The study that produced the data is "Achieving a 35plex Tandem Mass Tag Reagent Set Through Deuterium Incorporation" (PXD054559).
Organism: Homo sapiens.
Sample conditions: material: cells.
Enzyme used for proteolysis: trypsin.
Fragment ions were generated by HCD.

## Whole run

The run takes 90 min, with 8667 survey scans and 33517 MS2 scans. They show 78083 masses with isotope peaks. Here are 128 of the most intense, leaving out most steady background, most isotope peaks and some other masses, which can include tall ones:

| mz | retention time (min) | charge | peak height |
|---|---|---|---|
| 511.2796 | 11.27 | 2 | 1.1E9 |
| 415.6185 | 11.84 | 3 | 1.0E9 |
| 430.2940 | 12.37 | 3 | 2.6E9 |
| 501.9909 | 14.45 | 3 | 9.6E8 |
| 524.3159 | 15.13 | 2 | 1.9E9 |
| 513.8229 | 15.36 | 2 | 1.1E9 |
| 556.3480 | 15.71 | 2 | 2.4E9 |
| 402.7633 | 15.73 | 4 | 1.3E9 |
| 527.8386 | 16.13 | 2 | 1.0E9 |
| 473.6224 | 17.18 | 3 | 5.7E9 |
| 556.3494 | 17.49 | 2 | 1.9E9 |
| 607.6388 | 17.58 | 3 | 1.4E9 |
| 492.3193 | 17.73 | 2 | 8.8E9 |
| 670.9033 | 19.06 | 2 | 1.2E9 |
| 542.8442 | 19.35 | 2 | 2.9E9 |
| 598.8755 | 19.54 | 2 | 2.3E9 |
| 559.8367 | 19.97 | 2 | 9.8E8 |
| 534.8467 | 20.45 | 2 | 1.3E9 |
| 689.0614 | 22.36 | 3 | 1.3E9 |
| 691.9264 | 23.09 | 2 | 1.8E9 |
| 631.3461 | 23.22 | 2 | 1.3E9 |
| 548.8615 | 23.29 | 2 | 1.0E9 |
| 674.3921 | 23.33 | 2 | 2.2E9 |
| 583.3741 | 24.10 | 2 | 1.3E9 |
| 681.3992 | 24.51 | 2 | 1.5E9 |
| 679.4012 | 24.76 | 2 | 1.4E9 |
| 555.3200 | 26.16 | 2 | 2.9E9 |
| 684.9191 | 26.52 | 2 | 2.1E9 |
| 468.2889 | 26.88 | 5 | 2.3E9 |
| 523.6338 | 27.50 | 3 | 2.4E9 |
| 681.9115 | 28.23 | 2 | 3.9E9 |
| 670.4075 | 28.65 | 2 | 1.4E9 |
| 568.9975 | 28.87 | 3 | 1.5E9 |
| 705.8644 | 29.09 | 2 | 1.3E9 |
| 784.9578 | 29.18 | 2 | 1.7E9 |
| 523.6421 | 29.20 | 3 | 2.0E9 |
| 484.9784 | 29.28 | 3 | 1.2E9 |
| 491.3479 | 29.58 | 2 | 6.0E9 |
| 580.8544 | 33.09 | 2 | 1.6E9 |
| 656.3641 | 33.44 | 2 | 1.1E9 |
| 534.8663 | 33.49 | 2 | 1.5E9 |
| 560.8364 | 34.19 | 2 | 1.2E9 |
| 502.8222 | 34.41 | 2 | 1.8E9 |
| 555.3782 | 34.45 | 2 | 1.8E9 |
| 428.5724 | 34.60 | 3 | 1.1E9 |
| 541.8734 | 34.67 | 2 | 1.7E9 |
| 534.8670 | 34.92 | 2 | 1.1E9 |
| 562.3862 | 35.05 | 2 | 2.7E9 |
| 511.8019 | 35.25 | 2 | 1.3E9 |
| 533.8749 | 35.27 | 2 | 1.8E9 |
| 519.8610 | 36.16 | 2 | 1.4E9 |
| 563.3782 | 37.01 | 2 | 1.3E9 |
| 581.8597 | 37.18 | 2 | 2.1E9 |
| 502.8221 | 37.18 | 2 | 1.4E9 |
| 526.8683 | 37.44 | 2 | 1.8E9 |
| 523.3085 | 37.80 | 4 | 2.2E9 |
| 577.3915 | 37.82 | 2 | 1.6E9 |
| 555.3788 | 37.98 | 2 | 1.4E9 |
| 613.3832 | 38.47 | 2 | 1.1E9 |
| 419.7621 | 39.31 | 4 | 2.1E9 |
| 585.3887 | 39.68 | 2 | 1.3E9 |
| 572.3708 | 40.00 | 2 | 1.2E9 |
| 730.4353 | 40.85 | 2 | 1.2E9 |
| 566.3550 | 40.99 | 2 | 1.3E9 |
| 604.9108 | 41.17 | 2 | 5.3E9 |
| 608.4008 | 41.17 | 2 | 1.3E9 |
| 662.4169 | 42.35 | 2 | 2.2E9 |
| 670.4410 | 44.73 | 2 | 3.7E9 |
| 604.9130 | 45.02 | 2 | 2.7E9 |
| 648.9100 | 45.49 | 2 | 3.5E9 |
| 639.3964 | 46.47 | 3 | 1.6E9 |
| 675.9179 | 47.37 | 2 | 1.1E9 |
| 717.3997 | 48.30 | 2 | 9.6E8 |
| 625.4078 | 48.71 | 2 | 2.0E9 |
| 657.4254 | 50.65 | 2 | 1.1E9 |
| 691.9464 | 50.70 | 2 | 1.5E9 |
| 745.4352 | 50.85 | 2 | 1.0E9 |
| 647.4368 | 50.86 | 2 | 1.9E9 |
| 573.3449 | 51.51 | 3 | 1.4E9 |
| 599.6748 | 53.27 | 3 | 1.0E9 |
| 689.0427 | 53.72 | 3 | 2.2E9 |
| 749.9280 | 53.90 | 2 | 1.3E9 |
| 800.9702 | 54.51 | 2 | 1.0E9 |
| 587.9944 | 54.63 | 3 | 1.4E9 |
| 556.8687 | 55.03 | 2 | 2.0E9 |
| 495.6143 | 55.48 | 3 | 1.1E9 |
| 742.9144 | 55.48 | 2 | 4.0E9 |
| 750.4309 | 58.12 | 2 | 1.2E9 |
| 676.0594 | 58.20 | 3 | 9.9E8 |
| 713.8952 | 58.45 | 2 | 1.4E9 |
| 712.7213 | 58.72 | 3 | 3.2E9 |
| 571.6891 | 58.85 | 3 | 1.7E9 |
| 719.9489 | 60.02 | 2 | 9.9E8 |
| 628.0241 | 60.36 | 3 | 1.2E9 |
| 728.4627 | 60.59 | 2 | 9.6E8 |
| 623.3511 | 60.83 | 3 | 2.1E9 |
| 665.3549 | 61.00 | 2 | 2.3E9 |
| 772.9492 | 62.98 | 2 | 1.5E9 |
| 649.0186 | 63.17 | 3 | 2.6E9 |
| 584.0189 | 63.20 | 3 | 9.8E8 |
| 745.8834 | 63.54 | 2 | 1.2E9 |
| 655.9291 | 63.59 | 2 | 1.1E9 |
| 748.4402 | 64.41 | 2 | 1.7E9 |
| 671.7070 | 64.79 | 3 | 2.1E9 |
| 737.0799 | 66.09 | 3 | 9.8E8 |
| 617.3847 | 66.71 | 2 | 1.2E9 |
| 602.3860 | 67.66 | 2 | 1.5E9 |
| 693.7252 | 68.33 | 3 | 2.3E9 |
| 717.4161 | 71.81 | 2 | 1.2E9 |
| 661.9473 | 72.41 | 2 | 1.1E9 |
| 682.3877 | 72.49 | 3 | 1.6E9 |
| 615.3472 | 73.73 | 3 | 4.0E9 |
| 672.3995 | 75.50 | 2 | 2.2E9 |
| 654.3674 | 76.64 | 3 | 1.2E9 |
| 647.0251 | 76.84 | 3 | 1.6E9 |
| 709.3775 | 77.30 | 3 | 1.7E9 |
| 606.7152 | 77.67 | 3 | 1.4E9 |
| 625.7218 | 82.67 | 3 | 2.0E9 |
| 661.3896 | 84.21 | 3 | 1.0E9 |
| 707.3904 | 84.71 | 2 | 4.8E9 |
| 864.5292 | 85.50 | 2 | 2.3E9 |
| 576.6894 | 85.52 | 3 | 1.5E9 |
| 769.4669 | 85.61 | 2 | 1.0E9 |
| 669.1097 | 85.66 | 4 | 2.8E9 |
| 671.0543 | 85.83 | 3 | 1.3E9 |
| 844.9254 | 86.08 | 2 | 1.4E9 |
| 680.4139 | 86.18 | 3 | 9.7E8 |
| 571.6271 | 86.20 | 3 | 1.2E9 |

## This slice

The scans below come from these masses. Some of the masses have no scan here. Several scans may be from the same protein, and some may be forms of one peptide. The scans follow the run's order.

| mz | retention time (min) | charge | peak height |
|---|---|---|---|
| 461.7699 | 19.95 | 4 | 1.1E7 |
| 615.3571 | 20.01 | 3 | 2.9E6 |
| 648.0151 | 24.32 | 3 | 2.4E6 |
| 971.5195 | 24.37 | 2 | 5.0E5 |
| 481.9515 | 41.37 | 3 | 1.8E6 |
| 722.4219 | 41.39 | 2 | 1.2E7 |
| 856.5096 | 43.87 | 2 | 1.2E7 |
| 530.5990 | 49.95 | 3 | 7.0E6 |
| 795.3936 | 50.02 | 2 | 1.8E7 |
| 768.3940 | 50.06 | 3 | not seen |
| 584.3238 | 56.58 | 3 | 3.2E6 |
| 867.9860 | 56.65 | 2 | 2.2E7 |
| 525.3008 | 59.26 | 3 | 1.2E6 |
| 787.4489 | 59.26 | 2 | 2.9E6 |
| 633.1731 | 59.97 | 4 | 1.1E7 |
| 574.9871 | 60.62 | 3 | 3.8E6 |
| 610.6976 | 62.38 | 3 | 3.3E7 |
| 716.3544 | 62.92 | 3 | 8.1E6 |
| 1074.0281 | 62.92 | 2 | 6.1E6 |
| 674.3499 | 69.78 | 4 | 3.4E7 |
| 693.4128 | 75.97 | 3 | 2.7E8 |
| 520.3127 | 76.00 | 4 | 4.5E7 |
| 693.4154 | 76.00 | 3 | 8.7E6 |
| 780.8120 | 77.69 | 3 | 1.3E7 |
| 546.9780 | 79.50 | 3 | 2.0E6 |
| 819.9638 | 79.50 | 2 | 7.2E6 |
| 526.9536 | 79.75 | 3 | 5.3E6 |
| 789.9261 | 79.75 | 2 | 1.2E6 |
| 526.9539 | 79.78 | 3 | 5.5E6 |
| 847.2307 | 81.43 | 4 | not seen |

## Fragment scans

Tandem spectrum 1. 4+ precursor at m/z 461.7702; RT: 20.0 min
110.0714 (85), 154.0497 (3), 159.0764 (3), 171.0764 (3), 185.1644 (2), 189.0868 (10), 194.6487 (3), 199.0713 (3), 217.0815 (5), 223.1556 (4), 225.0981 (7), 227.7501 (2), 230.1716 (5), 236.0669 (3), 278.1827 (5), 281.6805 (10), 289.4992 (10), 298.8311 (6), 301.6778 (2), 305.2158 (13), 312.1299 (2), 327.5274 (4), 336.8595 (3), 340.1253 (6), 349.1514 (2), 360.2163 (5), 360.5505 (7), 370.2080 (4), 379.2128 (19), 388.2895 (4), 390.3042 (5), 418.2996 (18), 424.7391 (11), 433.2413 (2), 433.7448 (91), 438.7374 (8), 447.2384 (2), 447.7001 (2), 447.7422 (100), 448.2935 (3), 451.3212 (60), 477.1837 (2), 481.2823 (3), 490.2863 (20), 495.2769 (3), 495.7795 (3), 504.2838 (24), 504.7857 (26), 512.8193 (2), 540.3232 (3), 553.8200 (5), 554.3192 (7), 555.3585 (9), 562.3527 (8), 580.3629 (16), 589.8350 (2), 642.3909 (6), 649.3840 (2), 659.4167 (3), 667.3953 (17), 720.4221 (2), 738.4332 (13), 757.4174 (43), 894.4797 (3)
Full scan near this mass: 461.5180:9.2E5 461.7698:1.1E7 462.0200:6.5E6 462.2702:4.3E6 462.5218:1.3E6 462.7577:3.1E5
Matched peaks: immonium H at 110.0714 | internal-AS at 159.0764 | internal-SE-CO at 189.0868 | internal-SE-H2O at 199.0713 | internal-SE at 217.0815 | internal-HS at 225.0981 | b2^2+ at 278.1827 | y2-H2O^2+ at 281.6805 | b5^3+ at 298.8311 | whole tag at 305.2158 | internal-HSD at 340.1253 | b4-H2O^2+ at 370.2080 | b4^2+ at 379.2128 | a1 at 390.3042 | b1 at 418.2996 | b5-H2O^2+ at 438.7374 | b5^2+ at 447.7422 | y1 at 451.3212 | internal-HSDH at 477.1837 | b6-H2O^2+ at 495.2769 | b6-H2O^2+ isotope at 495.7795 | b6^2+ at 504.2838 | b6^2+ isotope at 504.7857 | b7^2+ at 553.8200 | b2 at 555.3585 | y2-H2O at 562.3527 | y2 at 580.3629 | b3 at 642.3909 | y3-H2O at 649.3840 | y3 at 667.3953 | y4-H2O at 720.4221 | y4 at 738.4332 | b4 at 757.4174 | b5 at 894.4797
Peptide call: [TMTpro]-IHSDHLVASEK[TMTpro] (secure)
Protein: Biogenesis of lysosome-related organelles complex 1 subunit 5 (BLOC1S5, Q8TDH9)

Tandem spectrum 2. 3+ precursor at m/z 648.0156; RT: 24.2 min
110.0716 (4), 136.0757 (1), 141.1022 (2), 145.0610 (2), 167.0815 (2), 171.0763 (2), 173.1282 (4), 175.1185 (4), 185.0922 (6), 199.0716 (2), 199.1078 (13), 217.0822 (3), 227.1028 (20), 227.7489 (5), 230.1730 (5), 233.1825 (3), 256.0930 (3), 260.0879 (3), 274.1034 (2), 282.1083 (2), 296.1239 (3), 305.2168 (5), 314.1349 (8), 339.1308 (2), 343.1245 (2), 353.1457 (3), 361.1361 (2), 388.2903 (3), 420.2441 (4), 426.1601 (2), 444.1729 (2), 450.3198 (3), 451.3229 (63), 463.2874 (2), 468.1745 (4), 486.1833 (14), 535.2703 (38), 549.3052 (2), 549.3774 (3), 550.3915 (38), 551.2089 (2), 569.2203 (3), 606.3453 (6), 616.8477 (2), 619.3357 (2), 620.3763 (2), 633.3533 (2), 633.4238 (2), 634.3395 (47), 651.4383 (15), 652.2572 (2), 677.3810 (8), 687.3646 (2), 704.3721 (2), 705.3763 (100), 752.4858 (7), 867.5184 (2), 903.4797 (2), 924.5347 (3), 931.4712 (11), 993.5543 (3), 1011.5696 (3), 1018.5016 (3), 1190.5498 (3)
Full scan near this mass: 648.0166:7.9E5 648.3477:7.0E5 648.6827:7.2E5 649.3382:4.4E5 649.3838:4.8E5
Matched peaks: internal-SG at 145.0610 | internal-ES-H2O at 199.0716 | internal-PE-CO at 199.1078 | internal-ES at 217.0822 | internal-PE at 227.1028 | internal-ESG-H2O at 256.0930 | internal-SGD at 260.0879 | internal-ESG at 274.1034 | internal-PES-H2O at 296.1239 | whole tag at 305.2168 | internal-PES at 314.1349 | internal-SGDT at 361.1361 | b1 at 420.2441 | y1 at 451.3229 | internal-PESGD at 486.1833 | b2 at 535.2703 | y2 at 550.3915 | a3 at 606.3453 | y9^2+ at 619.3357 | y3-H2O at 633.4238 | b3 at 634.3395 | y3 at 651.4383 | a4 at 677.3810 | b4-H2O at 687.3646 | b4 at 705.3763 | y4 at 752.4858 | y5 at 867.5184 | a6 at 903.4797 | y6 at 924.5347 | b6 at 931.4712 | y7-H2O at 993.5543 | y7 at 1011.5696 | b7 at 1018.5016 | b9 at 1190.5498
Peptide call: [TMTpro]-DDVAPESGDTTVK[TMTpro] (secure)
Protein: Ribosomal L1 domain-containing protein 1 (RSL1D1, O76021)

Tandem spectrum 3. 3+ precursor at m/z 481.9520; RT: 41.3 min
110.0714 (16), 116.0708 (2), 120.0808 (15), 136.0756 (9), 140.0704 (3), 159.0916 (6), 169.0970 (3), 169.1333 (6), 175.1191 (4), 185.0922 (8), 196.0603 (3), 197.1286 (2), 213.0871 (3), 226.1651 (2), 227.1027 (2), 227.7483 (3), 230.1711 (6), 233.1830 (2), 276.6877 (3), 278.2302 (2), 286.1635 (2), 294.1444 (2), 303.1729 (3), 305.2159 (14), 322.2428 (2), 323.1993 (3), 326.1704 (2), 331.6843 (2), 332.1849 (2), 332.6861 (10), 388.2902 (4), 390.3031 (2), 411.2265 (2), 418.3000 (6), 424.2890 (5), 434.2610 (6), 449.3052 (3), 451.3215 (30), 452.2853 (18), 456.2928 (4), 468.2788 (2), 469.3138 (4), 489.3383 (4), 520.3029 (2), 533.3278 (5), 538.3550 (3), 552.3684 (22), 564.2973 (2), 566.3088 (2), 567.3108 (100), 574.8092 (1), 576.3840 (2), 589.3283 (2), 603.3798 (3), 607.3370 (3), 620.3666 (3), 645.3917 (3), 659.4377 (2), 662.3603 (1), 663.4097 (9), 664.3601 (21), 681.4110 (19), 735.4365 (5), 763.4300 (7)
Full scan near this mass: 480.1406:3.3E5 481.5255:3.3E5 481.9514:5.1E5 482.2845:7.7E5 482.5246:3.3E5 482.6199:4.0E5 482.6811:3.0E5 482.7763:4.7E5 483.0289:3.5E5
Matched peaks: immonium F at 120.0808 | internal-PV-CO at 169.1333 | internal-DP-CO at 185.0922 | internal-PV at 197.1286 | internal-DP at 213.0871 | y1^2+ at 226.1651 | y2^2+ at 276.6877 | whole tag at 305.2159 | internal-PVE at 326.1704 | a1 at 424.2890 | y1 at 451.3215 | b1 at 452.2853 | y2 at 552.3684 | b2 at 567.3108 | y3-H2O at 663.4097 | b3 at 664.3601 | y3 at 681.4110 | a4 at 735.4365 | b4 at 763.4300
Peptide call: [TMTpro]-FDPVETK[TMTpro] (secure)
Protein: ERO1-like protein beta (ERO1B, Q86YB8)

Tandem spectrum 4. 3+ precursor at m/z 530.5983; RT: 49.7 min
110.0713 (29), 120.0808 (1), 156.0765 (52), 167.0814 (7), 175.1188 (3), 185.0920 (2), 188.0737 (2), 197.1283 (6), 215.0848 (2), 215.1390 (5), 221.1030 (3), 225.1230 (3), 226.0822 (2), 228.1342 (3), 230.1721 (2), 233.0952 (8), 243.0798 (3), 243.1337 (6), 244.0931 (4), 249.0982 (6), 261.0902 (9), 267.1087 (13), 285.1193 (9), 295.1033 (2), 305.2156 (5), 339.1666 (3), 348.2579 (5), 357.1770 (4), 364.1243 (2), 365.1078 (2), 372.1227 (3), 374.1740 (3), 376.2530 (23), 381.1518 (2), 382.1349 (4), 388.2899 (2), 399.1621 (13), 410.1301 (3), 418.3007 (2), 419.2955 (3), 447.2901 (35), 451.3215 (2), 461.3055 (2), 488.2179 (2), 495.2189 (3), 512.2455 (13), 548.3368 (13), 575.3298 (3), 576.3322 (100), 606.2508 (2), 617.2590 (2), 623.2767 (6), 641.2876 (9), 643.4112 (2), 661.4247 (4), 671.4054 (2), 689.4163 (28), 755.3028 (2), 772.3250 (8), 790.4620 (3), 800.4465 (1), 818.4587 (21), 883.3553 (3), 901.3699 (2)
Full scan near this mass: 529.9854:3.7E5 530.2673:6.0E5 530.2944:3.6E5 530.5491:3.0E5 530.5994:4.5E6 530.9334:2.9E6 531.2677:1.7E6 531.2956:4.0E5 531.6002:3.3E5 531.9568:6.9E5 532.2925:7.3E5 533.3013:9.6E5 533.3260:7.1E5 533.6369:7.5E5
Matched peaks: immonium H at 110.0713 | y1 at 156.0765 | internal-EL-CO at 215.1390 | internal-EL-H2O at 225.1230 | internal-NE-H2O at 226.0822 | internal-LN at 228.1342 | internal-EM-CO at 233.0952 | internal-EM-H2O at 243.0798 | internal-EL at 243.1337 | internal-NE at 244.0931 | internal-EM at 261.0902 | y2-H2O at 267.1087 | y2 at 285.1193 | whole tag at 305.2156 | internal-ELN-H2O at 339.1666 | a1 at 348.2579 | internal-ELN at 357.1770 | internal-LEM at 374.1740 | b1 at 376.2530 | y3-H2O at 381.1518 | y3-NH3 at 382.1349 | y3 at 399.1621 | a2 at 419.2955 | b2 at 447.2901 | internal-MELN at 488.2179 | y4-NH3 at 495.2189 | y4 at 512.2455 | a3 at 548.3368 | b3 at 576.3322 | y5-H2O at 623.2767 | y5 at 641.2876 | a4 at 661.4247 | b4-H2O at 671.4054 | b4 at 689.4163 | y6-NH3 at 755.3028 | y6 at 772.3250 | a5 at 790.4620 | b5-H2O at 800.4465 | b5 at 818.4587 | y7-H2O at 883.3553 | y7 at 901.3699
Peptide call: [TMTpro]-AAELEMELNEH (secure)
Protein: Prefoldin subunit 2 (PFDN2, Q9UHV9)

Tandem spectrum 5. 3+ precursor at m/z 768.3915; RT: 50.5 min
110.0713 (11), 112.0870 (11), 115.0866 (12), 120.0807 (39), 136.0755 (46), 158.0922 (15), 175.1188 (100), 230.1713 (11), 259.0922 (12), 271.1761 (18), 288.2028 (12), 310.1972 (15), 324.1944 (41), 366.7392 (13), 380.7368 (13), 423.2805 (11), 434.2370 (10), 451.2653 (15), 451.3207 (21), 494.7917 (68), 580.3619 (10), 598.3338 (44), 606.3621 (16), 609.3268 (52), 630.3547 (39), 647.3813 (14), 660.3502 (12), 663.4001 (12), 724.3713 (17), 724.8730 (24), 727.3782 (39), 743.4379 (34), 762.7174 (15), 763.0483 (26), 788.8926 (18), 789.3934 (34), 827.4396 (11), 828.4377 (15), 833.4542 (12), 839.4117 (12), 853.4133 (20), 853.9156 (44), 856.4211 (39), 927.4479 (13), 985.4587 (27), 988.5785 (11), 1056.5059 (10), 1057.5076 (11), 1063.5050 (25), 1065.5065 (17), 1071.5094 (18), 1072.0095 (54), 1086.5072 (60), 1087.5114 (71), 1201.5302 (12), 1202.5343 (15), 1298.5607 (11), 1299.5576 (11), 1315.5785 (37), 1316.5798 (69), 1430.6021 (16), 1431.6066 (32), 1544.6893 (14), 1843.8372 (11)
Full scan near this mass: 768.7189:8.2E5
Matched peaks: immonium R-NH3 at 112.0870 | immonium F at 120.0807 | immonium Y at 136.0755 | y1-NH3 at 158.0922 | y1 at 175.1188 | internal-EE at 259.0922 | y2-NH3 at 271.1761 | y2 at 288.2028 | b3^2+ at 324.1944 | b4^2+ at 380.7368 | y3-NH3 at 434.2370 | y3 at 451.2653 | b6^2+ at 494.7917 | y4 at 598.3338 | b8^2+ at 609.3268 | b3-NH3 at 630.3547 | b3 at 647.3813 | b10^2+ at 724.3713 | b10^2+ isotope at 724.8730 | y5 at 727.3782 | b4-NH3 at 743.4379 | parent-NH3^3+ at 762.7174 | parent-NH3^3+ isotope at 763.0483 | b11^2+ at 788.8926 | b11^2+ isotope at 789.3934 | b12^2+ at 853.4133 | y6 at 856.4211 | y7 at 985.4587 | b6 at 988.5785 | b15-NH3^2+ at 1056.5059 | y8 at 1086.5072 | y8 isotope at 1087.5114 | y9 at 1201.5302 | y9 isotope at 1202.5343 | y10-NH3 at 1298.5607 | y10-NH3 isotope at 1299.5576 | y10 at 1315.5785 | y11 at 1430.6021
Peptide call: [TMTpro]-RGEIIDNDTEEEFYLR (secure)
Protein: Beta-catenin-like protein 1 (CTNNBL1, Q8WYA6)

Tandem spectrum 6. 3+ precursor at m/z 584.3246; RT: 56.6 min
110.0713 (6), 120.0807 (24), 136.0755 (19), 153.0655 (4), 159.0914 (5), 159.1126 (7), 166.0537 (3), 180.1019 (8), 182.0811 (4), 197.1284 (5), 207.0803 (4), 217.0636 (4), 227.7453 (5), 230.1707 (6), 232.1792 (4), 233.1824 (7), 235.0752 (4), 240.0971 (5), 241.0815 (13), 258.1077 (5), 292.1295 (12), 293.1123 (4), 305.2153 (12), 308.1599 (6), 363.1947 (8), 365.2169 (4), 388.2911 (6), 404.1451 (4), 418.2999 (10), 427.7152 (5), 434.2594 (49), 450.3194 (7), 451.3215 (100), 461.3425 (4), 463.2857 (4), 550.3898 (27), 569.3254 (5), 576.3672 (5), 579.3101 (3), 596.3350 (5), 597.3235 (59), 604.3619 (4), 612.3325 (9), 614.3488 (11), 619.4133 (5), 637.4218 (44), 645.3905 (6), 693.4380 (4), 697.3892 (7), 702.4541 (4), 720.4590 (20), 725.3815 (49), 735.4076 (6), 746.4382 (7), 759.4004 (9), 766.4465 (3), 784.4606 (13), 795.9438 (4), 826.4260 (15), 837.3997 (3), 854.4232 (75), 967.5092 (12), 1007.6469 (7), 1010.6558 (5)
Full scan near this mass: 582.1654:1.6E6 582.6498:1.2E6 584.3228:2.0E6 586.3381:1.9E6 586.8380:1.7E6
Matched peaks: immonium Y at 136.0755 | internal-M[Oxidation]S-CO at 207.0803 | internal-M[Oxidation]S-H2O at 217.0636 | internal-M[Oxidation]S at 235.0752 | internal-QE-H2O at 240.0971 | internal-QE at 258.1077 | internal-YQ at 292.1295 | whole tag at 305.2153 | b1 at 434.2594 | y1 at 451.3215 | y2 at 550.3898 | a2 at 569.3254 | b2-H2O at 579.3101 | b2 at 597.3235 | y3-H2O at 619.4133 | y3 at 637.4218 | a3 at 697.3892 | y4-CH4SO at 720.4590 | b3 at 725.3815 | y4-H2O at 766.4465 | y4 at 784.4606 | a4 at 826.4260 | b4-NH3 at 837.3997 | b4 at 854.4232 | b5 at 967.5092
Peptide call: [TMTpro]-EYQELM[Oxidation]SVK[TMTpro] (secure)
Protein: Keratin, type II cytoskeletal 7 (KRT7, P08729) (or a close relative)

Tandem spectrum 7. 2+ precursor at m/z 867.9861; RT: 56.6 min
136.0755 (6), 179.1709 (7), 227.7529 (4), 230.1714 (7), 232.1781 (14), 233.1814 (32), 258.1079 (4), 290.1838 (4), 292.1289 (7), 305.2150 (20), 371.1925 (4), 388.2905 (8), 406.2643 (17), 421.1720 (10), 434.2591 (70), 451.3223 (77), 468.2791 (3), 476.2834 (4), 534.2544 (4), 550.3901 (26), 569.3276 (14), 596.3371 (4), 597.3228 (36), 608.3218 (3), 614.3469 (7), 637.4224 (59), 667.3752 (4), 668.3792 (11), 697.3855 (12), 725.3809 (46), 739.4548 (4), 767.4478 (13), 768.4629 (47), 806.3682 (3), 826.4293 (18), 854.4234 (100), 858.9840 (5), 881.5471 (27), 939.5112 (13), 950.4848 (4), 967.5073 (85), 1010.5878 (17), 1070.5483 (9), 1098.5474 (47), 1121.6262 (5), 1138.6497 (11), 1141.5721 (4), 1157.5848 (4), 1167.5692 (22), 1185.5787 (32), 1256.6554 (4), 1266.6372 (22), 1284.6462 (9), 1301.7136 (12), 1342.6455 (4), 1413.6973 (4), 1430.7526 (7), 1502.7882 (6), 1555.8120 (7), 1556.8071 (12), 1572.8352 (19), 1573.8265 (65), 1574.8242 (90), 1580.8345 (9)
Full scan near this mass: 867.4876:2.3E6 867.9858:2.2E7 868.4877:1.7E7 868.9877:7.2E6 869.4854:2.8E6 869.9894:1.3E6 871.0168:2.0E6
Relative to scan 6, this peptide measures about 15.99 Da lighter. Recurring here: that scan's b1, b2, b3, b4, b5, y1, y2 and y3. Moved by the same mass: that scan's y4 to 768.4629.
Matched peaks: immonium Y at 136.0755 | internal-QE at 258.1079 | internal-YQ at 292.1289 | whole tag at 305.2150 | internal-QEL at 371.1925 | a1 at 406.2643 | internal-YQE at 421.1720 | b1 at 434.2591 | y1 at 451.3223 | internal-YQEL at 534.2544 | y2 at 550.3901 | a2 at 569.3276 | b2 at 597.3228 | y3 at 637.4224 | a3 at 697.3855 | b3 at 725.3809 | y4 at 768.4629 | a4 at 826.4293 | b4 at 854.4234 | parent-H2O^2+ at 858.9840 | y5 at 881.5471 | a5 at 939.5112 | b5-NH3 at 950.4848 | b5 at 967.5073 | y6 at 1010.5878 | a6 at 1070.5483 | b6 at 1098.5474 | y7-NH3 at 1121.6262 | y7 at 1138.6497 | a7 at 1157.5848 | b7-H2O at 1167.5692 | b7 at 1185.5787 | a8 at 1256.6554 | b8-H2O at 1266.6372 | b8 at 1284.6462 | y8 at 1301.7136
Peptide call: [TMTpro]-EYQELMSVK[TMTpro] (secure)
Protein: Keratin, type II cytoskeletal 7 (KRT7, P08729) (or a close relative)

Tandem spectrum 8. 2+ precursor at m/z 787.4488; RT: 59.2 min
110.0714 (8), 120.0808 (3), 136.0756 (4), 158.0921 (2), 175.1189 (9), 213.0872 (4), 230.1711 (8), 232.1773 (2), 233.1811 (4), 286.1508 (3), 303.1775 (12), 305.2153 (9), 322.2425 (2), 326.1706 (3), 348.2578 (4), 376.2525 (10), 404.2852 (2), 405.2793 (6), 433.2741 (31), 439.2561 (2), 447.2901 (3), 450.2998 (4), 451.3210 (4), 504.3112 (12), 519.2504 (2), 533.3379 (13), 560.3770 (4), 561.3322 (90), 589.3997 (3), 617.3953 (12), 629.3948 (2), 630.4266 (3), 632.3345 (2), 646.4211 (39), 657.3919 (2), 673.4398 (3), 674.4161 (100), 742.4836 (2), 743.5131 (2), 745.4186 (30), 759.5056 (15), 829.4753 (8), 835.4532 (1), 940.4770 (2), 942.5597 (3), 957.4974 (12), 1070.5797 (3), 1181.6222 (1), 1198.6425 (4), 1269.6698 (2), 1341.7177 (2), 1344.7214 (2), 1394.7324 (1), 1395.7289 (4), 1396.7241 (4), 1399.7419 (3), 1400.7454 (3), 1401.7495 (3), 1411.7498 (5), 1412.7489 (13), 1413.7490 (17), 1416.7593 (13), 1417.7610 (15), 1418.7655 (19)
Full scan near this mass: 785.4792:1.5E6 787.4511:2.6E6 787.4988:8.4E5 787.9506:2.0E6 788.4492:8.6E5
Matched peaks: y1-NH3 at 158.0921 | y1 at 175.1189 | y2-NH3 at 286.1508 | y2 at 303.1775 | whole tag at 305.2153 | internal-LPD at 326.1706 | a1 at 348.2578 | b1 at 376.2525 | internal-LPDL at 439.2561 | b2 at 504.3112 | y4 at 519.2504 | a3 at 589.3997 | b3 at 617.3953 | y5 at 632.3345 | y6 at 745.4186 | b5 at 829.4753 | y8-NH3 at 940.4770 | b6 at 942.5597 | y8 at 957.4974 | y9 at 1070.5797 | y10-NH3 at 1181.6222 | y10 at 1198.6425
Peptide call: [TMTpro]-AQLPDLLSEQR (secure)
Protein: Rab GTPase-binding effector protein 2 (RABEP2, Q9H5N1)

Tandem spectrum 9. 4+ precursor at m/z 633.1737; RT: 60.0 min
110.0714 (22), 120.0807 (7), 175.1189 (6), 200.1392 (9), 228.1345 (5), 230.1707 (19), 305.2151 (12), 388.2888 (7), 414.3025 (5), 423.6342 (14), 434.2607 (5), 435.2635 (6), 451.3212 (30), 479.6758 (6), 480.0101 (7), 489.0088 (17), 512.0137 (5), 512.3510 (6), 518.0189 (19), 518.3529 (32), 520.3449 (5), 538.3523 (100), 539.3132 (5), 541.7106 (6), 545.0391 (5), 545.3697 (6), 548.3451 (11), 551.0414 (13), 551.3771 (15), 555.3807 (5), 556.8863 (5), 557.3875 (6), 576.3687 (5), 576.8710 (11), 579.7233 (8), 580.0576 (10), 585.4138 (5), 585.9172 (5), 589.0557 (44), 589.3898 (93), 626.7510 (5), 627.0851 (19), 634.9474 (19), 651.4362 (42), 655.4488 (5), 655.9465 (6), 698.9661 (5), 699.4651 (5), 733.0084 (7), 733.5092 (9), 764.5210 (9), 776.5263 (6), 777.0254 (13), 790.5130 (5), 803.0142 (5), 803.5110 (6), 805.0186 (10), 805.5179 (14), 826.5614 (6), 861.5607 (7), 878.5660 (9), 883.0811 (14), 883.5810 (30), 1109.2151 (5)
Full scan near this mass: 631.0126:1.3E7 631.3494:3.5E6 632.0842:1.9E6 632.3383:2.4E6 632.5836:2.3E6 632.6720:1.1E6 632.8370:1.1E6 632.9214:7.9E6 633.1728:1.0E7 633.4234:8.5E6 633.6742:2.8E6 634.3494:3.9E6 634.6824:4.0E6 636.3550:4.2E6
Matched peaks: internal-NL-CO at 200.1392 | internal-NL at 228.1345 | whole tag at 305.2151 | b3^3+ at 423.6342 | y1 at 451.3212 | b5^3+ at 489.0088 | b6^3+ at 518.0189 | b6^3+ isotope at 518.3529 | y2-H2O at 520.3449 | y2 at 538.3523 | b7^3+ at 551.0414 | b7^3+ isotope at 551.3771 | b2^2+ at 585.4138 | b2^2+ isotope at 585.9172 | b8^3+ at 589.0557 | b8^3+ isotope at 589.3898 | b9^3+ at 626.7510 | b9^3+ isotope at 627.0851 | b3^2+ at 634.9474 | y3 at 651.4362 | b5^2+ at 733.0084 | b5^2+ isotope at 733.5092 | y4 at 764.5210 | b6^2+ at 776.5263 | b6^2+ isotope at 777.0254 | y5 at 878.5660 | b8^2+ at 883.0811 | b8^2+ isotope at 883.5810
Peptide call: [TMTpro]-K[TMTpro]K[TMTpro]VPVSVNLLSK[TMTpro] via the M+1 peak (secure)
Protein: Ribosomal L1 domain-containing protein 1 (RSL1D1, O76021)

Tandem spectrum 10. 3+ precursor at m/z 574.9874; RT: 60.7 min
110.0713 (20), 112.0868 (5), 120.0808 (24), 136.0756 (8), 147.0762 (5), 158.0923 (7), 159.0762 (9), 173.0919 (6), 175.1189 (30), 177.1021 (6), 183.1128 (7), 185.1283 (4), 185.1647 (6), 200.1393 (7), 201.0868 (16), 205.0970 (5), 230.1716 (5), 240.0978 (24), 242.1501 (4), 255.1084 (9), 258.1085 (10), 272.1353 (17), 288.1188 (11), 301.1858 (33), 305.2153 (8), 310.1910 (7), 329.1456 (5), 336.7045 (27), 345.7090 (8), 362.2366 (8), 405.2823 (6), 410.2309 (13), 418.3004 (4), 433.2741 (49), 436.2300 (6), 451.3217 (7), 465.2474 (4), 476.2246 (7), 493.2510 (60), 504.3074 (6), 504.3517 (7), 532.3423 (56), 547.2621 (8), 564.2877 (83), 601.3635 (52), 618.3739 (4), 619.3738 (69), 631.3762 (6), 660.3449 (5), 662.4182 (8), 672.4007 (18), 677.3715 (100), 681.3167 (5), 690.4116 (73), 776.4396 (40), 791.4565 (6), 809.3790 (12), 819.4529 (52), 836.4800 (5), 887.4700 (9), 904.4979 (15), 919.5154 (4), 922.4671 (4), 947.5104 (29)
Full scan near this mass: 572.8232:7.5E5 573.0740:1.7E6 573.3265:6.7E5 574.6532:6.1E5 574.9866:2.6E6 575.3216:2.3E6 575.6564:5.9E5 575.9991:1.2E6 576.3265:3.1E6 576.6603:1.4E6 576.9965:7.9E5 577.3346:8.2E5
Matched peaks: immonium R-NH3 at 112.0868 | immonium F at 120.0808 | y1-NH3 at 158.0923 | internal-SA at 159.0762 | internal-AE-CO at 173.0919 | y1 at 175.1189 | internal-GF-CO at 177.1021 | internal-IA at 185.1283 | internal-AE at 201.0868 | internal-GF at 205.0970 | internal-EQ-H2O at 240.0978 | internal-IAG at 242.1501 | internal-EQ at 258.1085 | y2-NH3 at 272.1353 | internal-SAE at 288.1188 | whole tag at 305.2153 | internal-AEQ at 329.1456 | b1 at 362.2366 | a2 at 405.2823 | b2 at 433.2741 | y3 at 436.2300 | y4-NH3 at 476.2246 | y4 at 493.2510 | a3 at 504.3517 | b3 at 532.3423 | y5-NH3 at 547.2621 | y5 at 564.2877 | b4-H2O at 601.3635 | b4 at 619.3738 | y6-NH3 at 660.3449 | a5 at 662.4182 | b5-H2O at 672.4007 | y6 at 677.3715 | b5 at 690.4116 | y7 at 776.4396 | a6 at 791.4565 | b6 at 819.4529 | y8-NH3 at 887.4700 | y8 at 904.4979 | a7 at 919.5154 | b7 at 947.5104
Peptide call: [TMTpro]-GAVSAEQVIAGFNR (secure)
Protein: Prefoldin subunit 2 (PFDN2, Q9UHV9)

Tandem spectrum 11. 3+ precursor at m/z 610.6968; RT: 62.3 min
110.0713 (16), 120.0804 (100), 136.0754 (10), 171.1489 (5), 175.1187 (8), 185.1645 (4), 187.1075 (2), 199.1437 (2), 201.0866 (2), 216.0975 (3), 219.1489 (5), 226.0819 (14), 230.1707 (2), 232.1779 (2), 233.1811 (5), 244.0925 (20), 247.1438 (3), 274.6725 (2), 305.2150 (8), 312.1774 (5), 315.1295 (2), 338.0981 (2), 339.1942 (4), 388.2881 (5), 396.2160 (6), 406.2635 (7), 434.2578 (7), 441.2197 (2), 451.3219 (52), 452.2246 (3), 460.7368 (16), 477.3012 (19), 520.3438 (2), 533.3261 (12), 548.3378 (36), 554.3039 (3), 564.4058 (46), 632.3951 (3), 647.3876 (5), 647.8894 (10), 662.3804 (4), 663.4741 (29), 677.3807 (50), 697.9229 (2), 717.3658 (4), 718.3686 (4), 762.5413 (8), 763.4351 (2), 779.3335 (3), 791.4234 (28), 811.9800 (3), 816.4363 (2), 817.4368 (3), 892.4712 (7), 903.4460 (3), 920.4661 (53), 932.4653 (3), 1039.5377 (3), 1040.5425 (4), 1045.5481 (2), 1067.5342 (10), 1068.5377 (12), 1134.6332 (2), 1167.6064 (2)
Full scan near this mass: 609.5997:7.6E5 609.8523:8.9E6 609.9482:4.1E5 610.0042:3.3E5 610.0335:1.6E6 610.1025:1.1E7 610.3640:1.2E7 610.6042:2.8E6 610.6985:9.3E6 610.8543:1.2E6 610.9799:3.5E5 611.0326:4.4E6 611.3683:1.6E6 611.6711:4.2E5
Matched peaks: immonium F at 120.0804 | internal-VV-CO at 171.1489 | internal-VV at 199.1437 | internal-AE at 201.0866 | internal-EN-CO at 216.0975 | internal-FV-CO at 219.1489 | internal-EN-H2O at 226.0819 | internal-EN at 244.0925 | internal-FV at 247.1438 | whole tag at 305.2150 | internal-AEN at 315.1295 | b1 at 406.2635 | y1 at 451.3219 | b2 at 477.3012 | a3 at 520.3438 | b3 at 548.3378 | y2 at 564.4058 | y3 at 663.4741 | b4 at 677.3807 | y4 at 762.5413 | b5 at 791.4234 | a6 at 892.4712 | b6-NH3 at 903.4460 | b6 at 920.4661 | a7 at 1039.5377 | a7 isotope at 1040.5425 | b7 at 1067.5342 | b7 isotope at 1068.5377
Peptide call: [TMTpro]-TAAENEFVVLK[TMTpro] via the M+1 peak (secure)
Protein: Keratin, type II cytoskeletal 7 (KRT7, P08729) (or a close relative)

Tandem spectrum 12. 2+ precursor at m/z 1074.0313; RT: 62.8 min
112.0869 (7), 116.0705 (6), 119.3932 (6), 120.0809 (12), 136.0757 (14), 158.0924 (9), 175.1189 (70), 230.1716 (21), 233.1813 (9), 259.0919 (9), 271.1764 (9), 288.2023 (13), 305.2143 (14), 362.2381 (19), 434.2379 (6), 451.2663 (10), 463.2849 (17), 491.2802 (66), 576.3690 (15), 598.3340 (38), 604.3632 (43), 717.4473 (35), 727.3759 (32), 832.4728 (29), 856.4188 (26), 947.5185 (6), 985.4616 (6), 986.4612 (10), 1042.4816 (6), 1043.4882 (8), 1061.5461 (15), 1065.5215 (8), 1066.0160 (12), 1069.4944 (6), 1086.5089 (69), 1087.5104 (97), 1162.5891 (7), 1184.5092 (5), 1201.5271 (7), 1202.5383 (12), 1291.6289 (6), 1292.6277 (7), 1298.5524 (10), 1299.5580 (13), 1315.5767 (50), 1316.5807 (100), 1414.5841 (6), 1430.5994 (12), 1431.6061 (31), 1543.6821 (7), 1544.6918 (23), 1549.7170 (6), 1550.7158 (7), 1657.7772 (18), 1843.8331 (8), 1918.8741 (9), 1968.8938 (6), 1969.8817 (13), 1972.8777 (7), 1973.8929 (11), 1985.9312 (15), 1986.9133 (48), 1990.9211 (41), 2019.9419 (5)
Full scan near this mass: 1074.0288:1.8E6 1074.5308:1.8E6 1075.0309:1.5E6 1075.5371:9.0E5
Relative to scan 5, this peptide measures about 156.10 Da lighter. Recurring here: scan 5's y4, y5, y6, y7, y8, y9, y10 and y11. Shifted by that mass: scan 5's b3 to 491.2802 (b2 here), b6 to 832.4728 (b5 here).
Matched peaks: immonium R-NH3 at 112.0869 | immonium F at 120.0809 | immonium Y at 136.0757 | y1-NH3 at 158.0924 | y1 at 175.1189 | internal-EE at 259.0919 | y2-NH3 at 271.1764 | y2 at 288.2023 | whole tag at 305.2143 | b1 at 362.2381 | y3-NH3 at 434.2379 | y3 at 451.2663 | a2 at 463.2849 | b2 at 491.2802 | a3 at 576.3690 | y4 at 598.3340 | b3 at 604.3632 | b4 at 717.4473 | y5 at 727.3759 | b5 at 832.4728 | y6 at 856.4188 | y7 at 985.4616 | b7 at 1061.5461 | parent-NH3^2+ at 1065.5215 | parent-NH3^2+ isotope at 1066.0160 | y8 at 1086.5089 | b8 at 1162.5891 | y9-NH3 at 1184.5092 | y9 at 1201.5271 | b9 at 1291.6289 | b9 isotope at 1292.6277 | y10-NH3 at 1298.5524 | y10-NH3 isotope at 1299.5580 | y10 at 1315.5767 | y11 at 1430.5994 | y12 at 1543.6821 | b11 at 1549.7170 | b11 isotope at 1550.7158
Peptide call: [TMTpro]-GEIIDNDTEEEFYLR (secure)
Protein: Beta-catenin-like protein 1 (CTNNBL1, Q8WYA6)

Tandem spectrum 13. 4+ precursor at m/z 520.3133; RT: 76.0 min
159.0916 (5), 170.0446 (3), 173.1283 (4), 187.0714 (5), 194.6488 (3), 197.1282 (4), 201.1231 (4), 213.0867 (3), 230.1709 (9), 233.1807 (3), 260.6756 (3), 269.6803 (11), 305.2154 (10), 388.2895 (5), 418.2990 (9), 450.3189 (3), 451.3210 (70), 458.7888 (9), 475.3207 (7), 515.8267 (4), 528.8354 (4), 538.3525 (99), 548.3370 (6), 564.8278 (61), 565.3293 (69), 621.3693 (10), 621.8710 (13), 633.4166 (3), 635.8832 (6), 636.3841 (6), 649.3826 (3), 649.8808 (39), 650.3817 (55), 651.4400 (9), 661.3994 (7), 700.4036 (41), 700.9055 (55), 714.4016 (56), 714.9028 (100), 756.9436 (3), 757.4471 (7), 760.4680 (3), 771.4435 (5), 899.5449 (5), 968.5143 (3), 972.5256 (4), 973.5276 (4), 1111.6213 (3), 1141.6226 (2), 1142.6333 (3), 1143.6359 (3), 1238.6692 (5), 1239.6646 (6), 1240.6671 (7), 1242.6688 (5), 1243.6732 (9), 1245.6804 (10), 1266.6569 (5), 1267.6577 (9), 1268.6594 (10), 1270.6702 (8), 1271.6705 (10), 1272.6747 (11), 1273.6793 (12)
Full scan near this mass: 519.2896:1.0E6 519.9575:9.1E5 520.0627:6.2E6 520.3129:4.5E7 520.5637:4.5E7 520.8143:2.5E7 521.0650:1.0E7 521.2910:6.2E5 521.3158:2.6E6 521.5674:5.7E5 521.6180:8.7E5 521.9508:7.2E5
Matched peaks: immonium W at 159.0916 | internal-LS-CO at 173.1283 | internal-GE at 187.0714 | internal-LS at 201.1231 | internal-PD at 213.0867 | y2-H2O^2+ at 260.6756 | y2^2+ at 269.6803 | whole tag at 305.2154 | b1 at 418.2990 | y1 at 451.3210 | b5^2+ at 458.7888 | b2 at 475.3207 | y2 at 538.3525 | b7^2+ at 564.8278 | b7^2+ isotope at 565.3293 | b8^2+ at 621.3693 | b8^2+ isotope at 621.8710 | b9^2+ at 649.8808 | b9^2+ isotope at 650.3817 | y3 at 651.4400 | b3 at 661.3994 | y10-NH3^2+ at 700.9055 | b10^2+ at 714.4016 | b4 at 760.4680 | b5-NH3 at 899.5449 | b7-NH3 at 1111.6213
Peptide call: [TMTpro]-LGWVRPDLGELSK[TMTpro] (secure)
Protein: NADH dehydrogenase [ubiquinone] 1 alpha subcomplex subunit 8 (NDUFA8, P51970)

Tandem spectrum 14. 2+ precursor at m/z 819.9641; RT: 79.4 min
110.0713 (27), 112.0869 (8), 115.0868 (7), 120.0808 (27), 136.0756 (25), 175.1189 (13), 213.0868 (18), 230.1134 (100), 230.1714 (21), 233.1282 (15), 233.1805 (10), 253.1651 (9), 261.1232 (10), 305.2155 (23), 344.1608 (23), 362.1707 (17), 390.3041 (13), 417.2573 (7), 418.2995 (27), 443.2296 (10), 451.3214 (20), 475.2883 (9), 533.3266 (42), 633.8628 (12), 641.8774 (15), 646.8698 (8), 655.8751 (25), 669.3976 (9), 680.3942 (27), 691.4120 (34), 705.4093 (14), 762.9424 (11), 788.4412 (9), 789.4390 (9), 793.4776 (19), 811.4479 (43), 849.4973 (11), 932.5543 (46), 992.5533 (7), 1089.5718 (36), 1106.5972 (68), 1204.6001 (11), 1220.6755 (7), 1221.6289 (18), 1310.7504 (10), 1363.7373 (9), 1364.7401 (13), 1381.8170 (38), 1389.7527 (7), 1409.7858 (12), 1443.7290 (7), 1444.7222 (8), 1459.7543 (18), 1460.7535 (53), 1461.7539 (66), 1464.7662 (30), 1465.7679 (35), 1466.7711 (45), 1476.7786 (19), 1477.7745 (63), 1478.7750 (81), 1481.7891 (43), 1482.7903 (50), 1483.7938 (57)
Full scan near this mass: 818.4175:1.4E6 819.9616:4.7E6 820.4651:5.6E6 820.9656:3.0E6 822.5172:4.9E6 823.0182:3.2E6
Matched peaks: immonium R-NH3 at 112.0869 | immonium F at 120.0808 | immonium Y at 136.0756 | y2-NH3 at 213.0868 | y2 at 230.1134 | whole tag at 305.2155 | internal-PYT-H2O at 344.1608 | internal-PYT at 362.1707 | a1 at 390.3041 | b1 at 418.2995 | b5^2+ at 475.2883 | b2 at 533.3266 | b8-H2O^2+ at 646.8698 | b8^2+ at 655.8751 | b3 at 680.3942 | b9^2+ at 705.4093 | b4 at 793.4776 | parent-NH3^2+ at 811.4479 | b5-NH3 at 932.5543 | y9-NH3 at 1089.5718 | y9 at 1106.5972 | y10-NH3 at 1204.6001 | y10 at 1221.6289 | b8 at 1310.7504
Peptide call: [TMTpro]-LDFLRPYTVPN (secure)
Protein: Proteasome subunit beta type-7 (PSMB7, Q99436)

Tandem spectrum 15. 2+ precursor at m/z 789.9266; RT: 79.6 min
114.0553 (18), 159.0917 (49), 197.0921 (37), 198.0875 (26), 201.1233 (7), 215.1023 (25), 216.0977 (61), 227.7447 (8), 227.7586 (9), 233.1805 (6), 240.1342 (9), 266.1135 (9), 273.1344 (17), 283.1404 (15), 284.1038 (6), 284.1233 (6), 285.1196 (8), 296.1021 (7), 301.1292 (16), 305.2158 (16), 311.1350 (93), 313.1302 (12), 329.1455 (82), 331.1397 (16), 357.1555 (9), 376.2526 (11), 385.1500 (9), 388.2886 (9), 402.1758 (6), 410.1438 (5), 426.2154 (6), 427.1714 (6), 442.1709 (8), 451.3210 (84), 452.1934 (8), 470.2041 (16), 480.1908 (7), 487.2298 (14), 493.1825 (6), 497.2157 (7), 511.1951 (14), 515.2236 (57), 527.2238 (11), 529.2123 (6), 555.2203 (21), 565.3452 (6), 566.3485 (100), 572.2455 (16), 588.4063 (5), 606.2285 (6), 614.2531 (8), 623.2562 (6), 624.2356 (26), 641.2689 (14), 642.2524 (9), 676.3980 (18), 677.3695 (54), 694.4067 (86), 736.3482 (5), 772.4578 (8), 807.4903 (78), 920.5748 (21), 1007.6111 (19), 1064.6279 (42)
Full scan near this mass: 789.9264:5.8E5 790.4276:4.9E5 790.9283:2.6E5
Matched peaks: b1 at 114.0553 | immonium W at 159.0917 | b2-H2O at 197.0921 | internal-TN-H2O at 198.0875 | internal-SL at 201.1233 | b2 at 215.1023 | internal-TN at 216.0977 | internal-NW-CO at 273.1344 | internal-NW at 301.1292 | whole tag at 305.2158 | b3-H2O at 311.1350 | internal-WGS-H2O at 313.1302 | b3 at 329.1455 | internal-WGS at 331.1397 | internal-TNW at 402.1758 | y1 at 451.3210 | a4 at 487.2298 | b4-H2O at 497.2157 | b4 at 515.2236 | b5-NH3 at 555.2203 | y2 at 566.3485 | b5 at 572.2455 | b6-H2O at 641.2689 | b6-NH3 at 642.2524 | y3-H2O at 676.3980 | y3 at 694.4067 | y4 at 807.4903 | y5 at 920.5748 | y6 at 1007.6111 | y7 at 1064.6279
Peptide call: [Acetyl]-ATNWGSLLQDK[TMTpro] (secure)
Protein: Glutathione synthetase (GSS, P48637)

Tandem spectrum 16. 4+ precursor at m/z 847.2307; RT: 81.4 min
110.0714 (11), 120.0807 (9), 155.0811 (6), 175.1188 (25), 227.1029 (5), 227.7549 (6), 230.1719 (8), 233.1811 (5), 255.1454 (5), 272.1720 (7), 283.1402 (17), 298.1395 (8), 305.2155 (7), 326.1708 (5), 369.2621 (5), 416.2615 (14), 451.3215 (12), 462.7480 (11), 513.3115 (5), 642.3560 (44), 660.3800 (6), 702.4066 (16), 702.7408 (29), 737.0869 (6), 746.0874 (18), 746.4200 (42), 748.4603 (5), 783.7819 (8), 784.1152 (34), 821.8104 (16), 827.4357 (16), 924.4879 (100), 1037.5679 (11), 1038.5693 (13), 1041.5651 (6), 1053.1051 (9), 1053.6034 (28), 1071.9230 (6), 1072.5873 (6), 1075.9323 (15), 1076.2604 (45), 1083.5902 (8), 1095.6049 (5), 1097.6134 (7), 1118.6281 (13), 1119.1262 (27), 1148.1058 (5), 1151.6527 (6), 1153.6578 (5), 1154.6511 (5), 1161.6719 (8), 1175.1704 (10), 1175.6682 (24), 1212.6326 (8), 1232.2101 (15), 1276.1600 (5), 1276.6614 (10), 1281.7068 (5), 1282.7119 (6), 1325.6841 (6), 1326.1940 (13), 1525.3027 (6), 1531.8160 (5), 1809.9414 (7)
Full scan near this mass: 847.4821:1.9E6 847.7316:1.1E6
Matched peaks: y1 at 175.1188 | internal-PGQ at 283.1402 | internal-PEA at 298.1395 | whole tag at 305.2155 | b1^2+ at 369.2621 | y4 at 416.2615 | y9^2+ at 462.7480 | y6 at 642.3560 | b13^3+ at 702.4066 | b13^3+ isotope at 702.7408 | b14^3+ at 746.0874 | b14^3+ isotope at 746.4200 | b15^3+ at 783.7819 | y8 at 827.4357 | y9 at 924.4879 | y10 at 1037.5679 | y10 isotope at 1038.5693 | b13^2+ at 1053.1051 | b14^2+ at 1118.6281 | b14^2+ isotope at 1119.1262 | b15^2+ at 1175.1704 | b15^2+ isotope at 1175.6682 | y12 at 1281.7068 | y12 isotope at 1282.7119
Peptide call: [TMTpro]-K[TMTpro]VQQELSRPGMLEMLLPGQPEAVAR (probable)
Protein: Glutathione synthetase (GSS, P48637)

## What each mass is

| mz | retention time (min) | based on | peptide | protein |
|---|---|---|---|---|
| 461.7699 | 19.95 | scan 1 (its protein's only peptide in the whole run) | [TMTpro]-IHSDHLVASEK[TMTpro] | BLOC1S5 (rests on one peptide) |
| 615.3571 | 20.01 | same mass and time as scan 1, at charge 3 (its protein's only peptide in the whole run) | [TMTpro]-IHSDHLVASEK[TMTpro] | BLOC1S5 (rests on one peptide) |
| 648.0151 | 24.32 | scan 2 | [TMTpro]-DDVAPESGDTTVK[TMTpro] | RSL1D1 |
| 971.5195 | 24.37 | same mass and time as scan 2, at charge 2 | [TMTpro]-DDVAPESGDTTVK[TMTpro] | RSL1D1 |
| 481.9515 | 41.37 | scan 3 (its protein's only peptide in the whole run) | [TMTpro]-FDPVETK[TMTpro] | ERO1B (rests on one peptide) |
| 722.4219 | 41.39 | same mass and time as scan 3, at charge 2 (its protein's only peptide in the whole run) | [TMTpro]-FDPVETK[TMTpro] | ERO1B (rests on one peptide) |
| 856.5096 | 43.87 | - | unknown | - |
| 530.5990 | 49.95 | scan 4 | [TMTpro]-AAELEMELNEH | PFDN2 |
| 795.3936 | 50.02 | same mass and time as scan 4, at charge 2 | [TMTpro]-AAELEMELNEH | PFDN2 |
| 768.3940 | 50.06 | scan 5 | [TMTpro]-RGEIIDNDTEEEFYLR | CTNNBL1 |
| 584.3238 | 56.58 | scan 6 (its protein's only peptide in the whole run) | [TMTpro]-EYQELM[Oxidation]SVK[TMTpro] | KRT7 (or a close relative) (rests on one peptide) |
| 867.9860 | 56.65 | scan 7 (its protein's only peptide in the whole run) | [TMTpro]-EYQELMSVK[TMTpro] | KRT7 (or a close relative) (rests on one peptide) |
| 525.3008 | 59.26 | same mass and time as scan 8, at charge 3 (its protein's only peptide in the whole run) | [TMTpro]-AQLPDLLSEQR | RABEP2 (rests on one peptide) |
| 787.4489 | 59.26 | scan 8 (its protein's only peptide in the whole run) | [TMTpro]-AQLPDLLSEQR | RABEP2 (rests on one peptide) |
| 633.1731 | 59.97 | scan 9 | [TMTpro]-K[TMTpro]K[TMTpro]VPVSVNLLSK[TMTpro] via the M+1 peak | RSL1D1 |
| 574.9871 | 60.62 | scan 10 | [TMTpro]-GAVSAEQVIAGFNR | PFDN2 |
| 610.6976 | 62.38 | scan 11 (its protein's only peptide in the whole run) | [TMTpro]-TAAENEFVVLK[TMTpro] via the M+1 peak | KRT7 (or a close relative) (rests on one peptide) |
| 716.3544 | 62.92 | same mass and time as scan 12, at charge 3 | [TMTpro]-GEIIDNDTEEEFYLR | CTNNBL1 |
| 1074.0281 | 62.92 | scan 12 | [TMTpro]-GEIIDNDTEEEFYLR | CTNNBL1 |
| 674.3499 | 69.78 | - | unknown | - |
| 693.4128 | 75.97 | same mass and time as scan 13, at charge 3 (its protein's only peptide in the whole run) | [TMTpro]-LGWVRPDLGELSK[TMTpro] | NDUFA8 (rests on one peptide) |
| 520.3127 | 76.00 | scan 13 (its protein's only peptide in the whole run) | [TMTpro]-LGWVRPDLGELSK[TMTpro] | NDUFA8 (rests on one peptide) |
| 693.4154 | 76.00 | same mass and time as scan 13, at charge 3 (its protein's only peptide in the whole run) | [TMTpro]-LGWVRPDLGELSK[TMTpro] | NDUFA8 (rests on one peptide) |
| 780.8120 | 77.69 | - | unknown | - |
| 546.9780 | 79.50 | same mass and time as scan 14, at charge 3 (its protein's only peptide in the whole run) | [TMTpro]-LDFLRPYTVPN | PSMB7 (rests on one peptide) |
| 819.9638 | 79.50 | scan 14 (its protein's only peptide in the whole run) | [TMTpro]-LDFLRPYTVPN | PSMB7 (rests on one peptide) |
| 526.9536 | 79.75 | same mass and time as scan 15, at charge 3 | [Acetyl]-ATNWGSLLQDK[TMTpro] | GSS |
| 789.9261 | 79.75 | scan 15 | [Acetyl]-ATNWGSLLQDK[TMTpro] | GSS |
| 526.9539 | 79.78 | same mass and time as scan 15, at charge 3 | [Acetyl]-ATNWGSLLQDK[TMTpro] | GSS |
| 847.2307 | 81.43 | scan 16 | [TMTpro]-K[TMTpro]VQQELSRPGMLEMLLPGQPEAVAR | GSS |

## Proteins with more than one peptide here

- Scans 2 and 9: 2 peptides of Ribosomal L1 domain-containing protein 1 (RSL1D1, O76021). These scans cover residues 177-188 and 319-331 of its 490 residues.
- Scans 4 and 10: 2 peptides of Prefoldin subunit 2 (PFDN2, Q9UHV9). These scans cover residues 19-32 and 44-54 of its 154 residues.
- Scans 5 and 12: 2 peptides of Beta-catenin-like protein 1 (CTNNBL1, Q8WYA6). These scans cover residues 469-484 of its 563 residues.
- Scans 6, 7 and 11: 2 peptides of Keratin, type II cytoskeletal 7 (KRT7, P08729). These scans cover residues 188-198 and 374-382 of its 469 residues. Each could also come from a close relative.
- Scans 15 and 16: 2 peptides of Glutathione synthetase (GSS, P48637). These scans cover residues 2-12 and 306-330 of its 474 residues.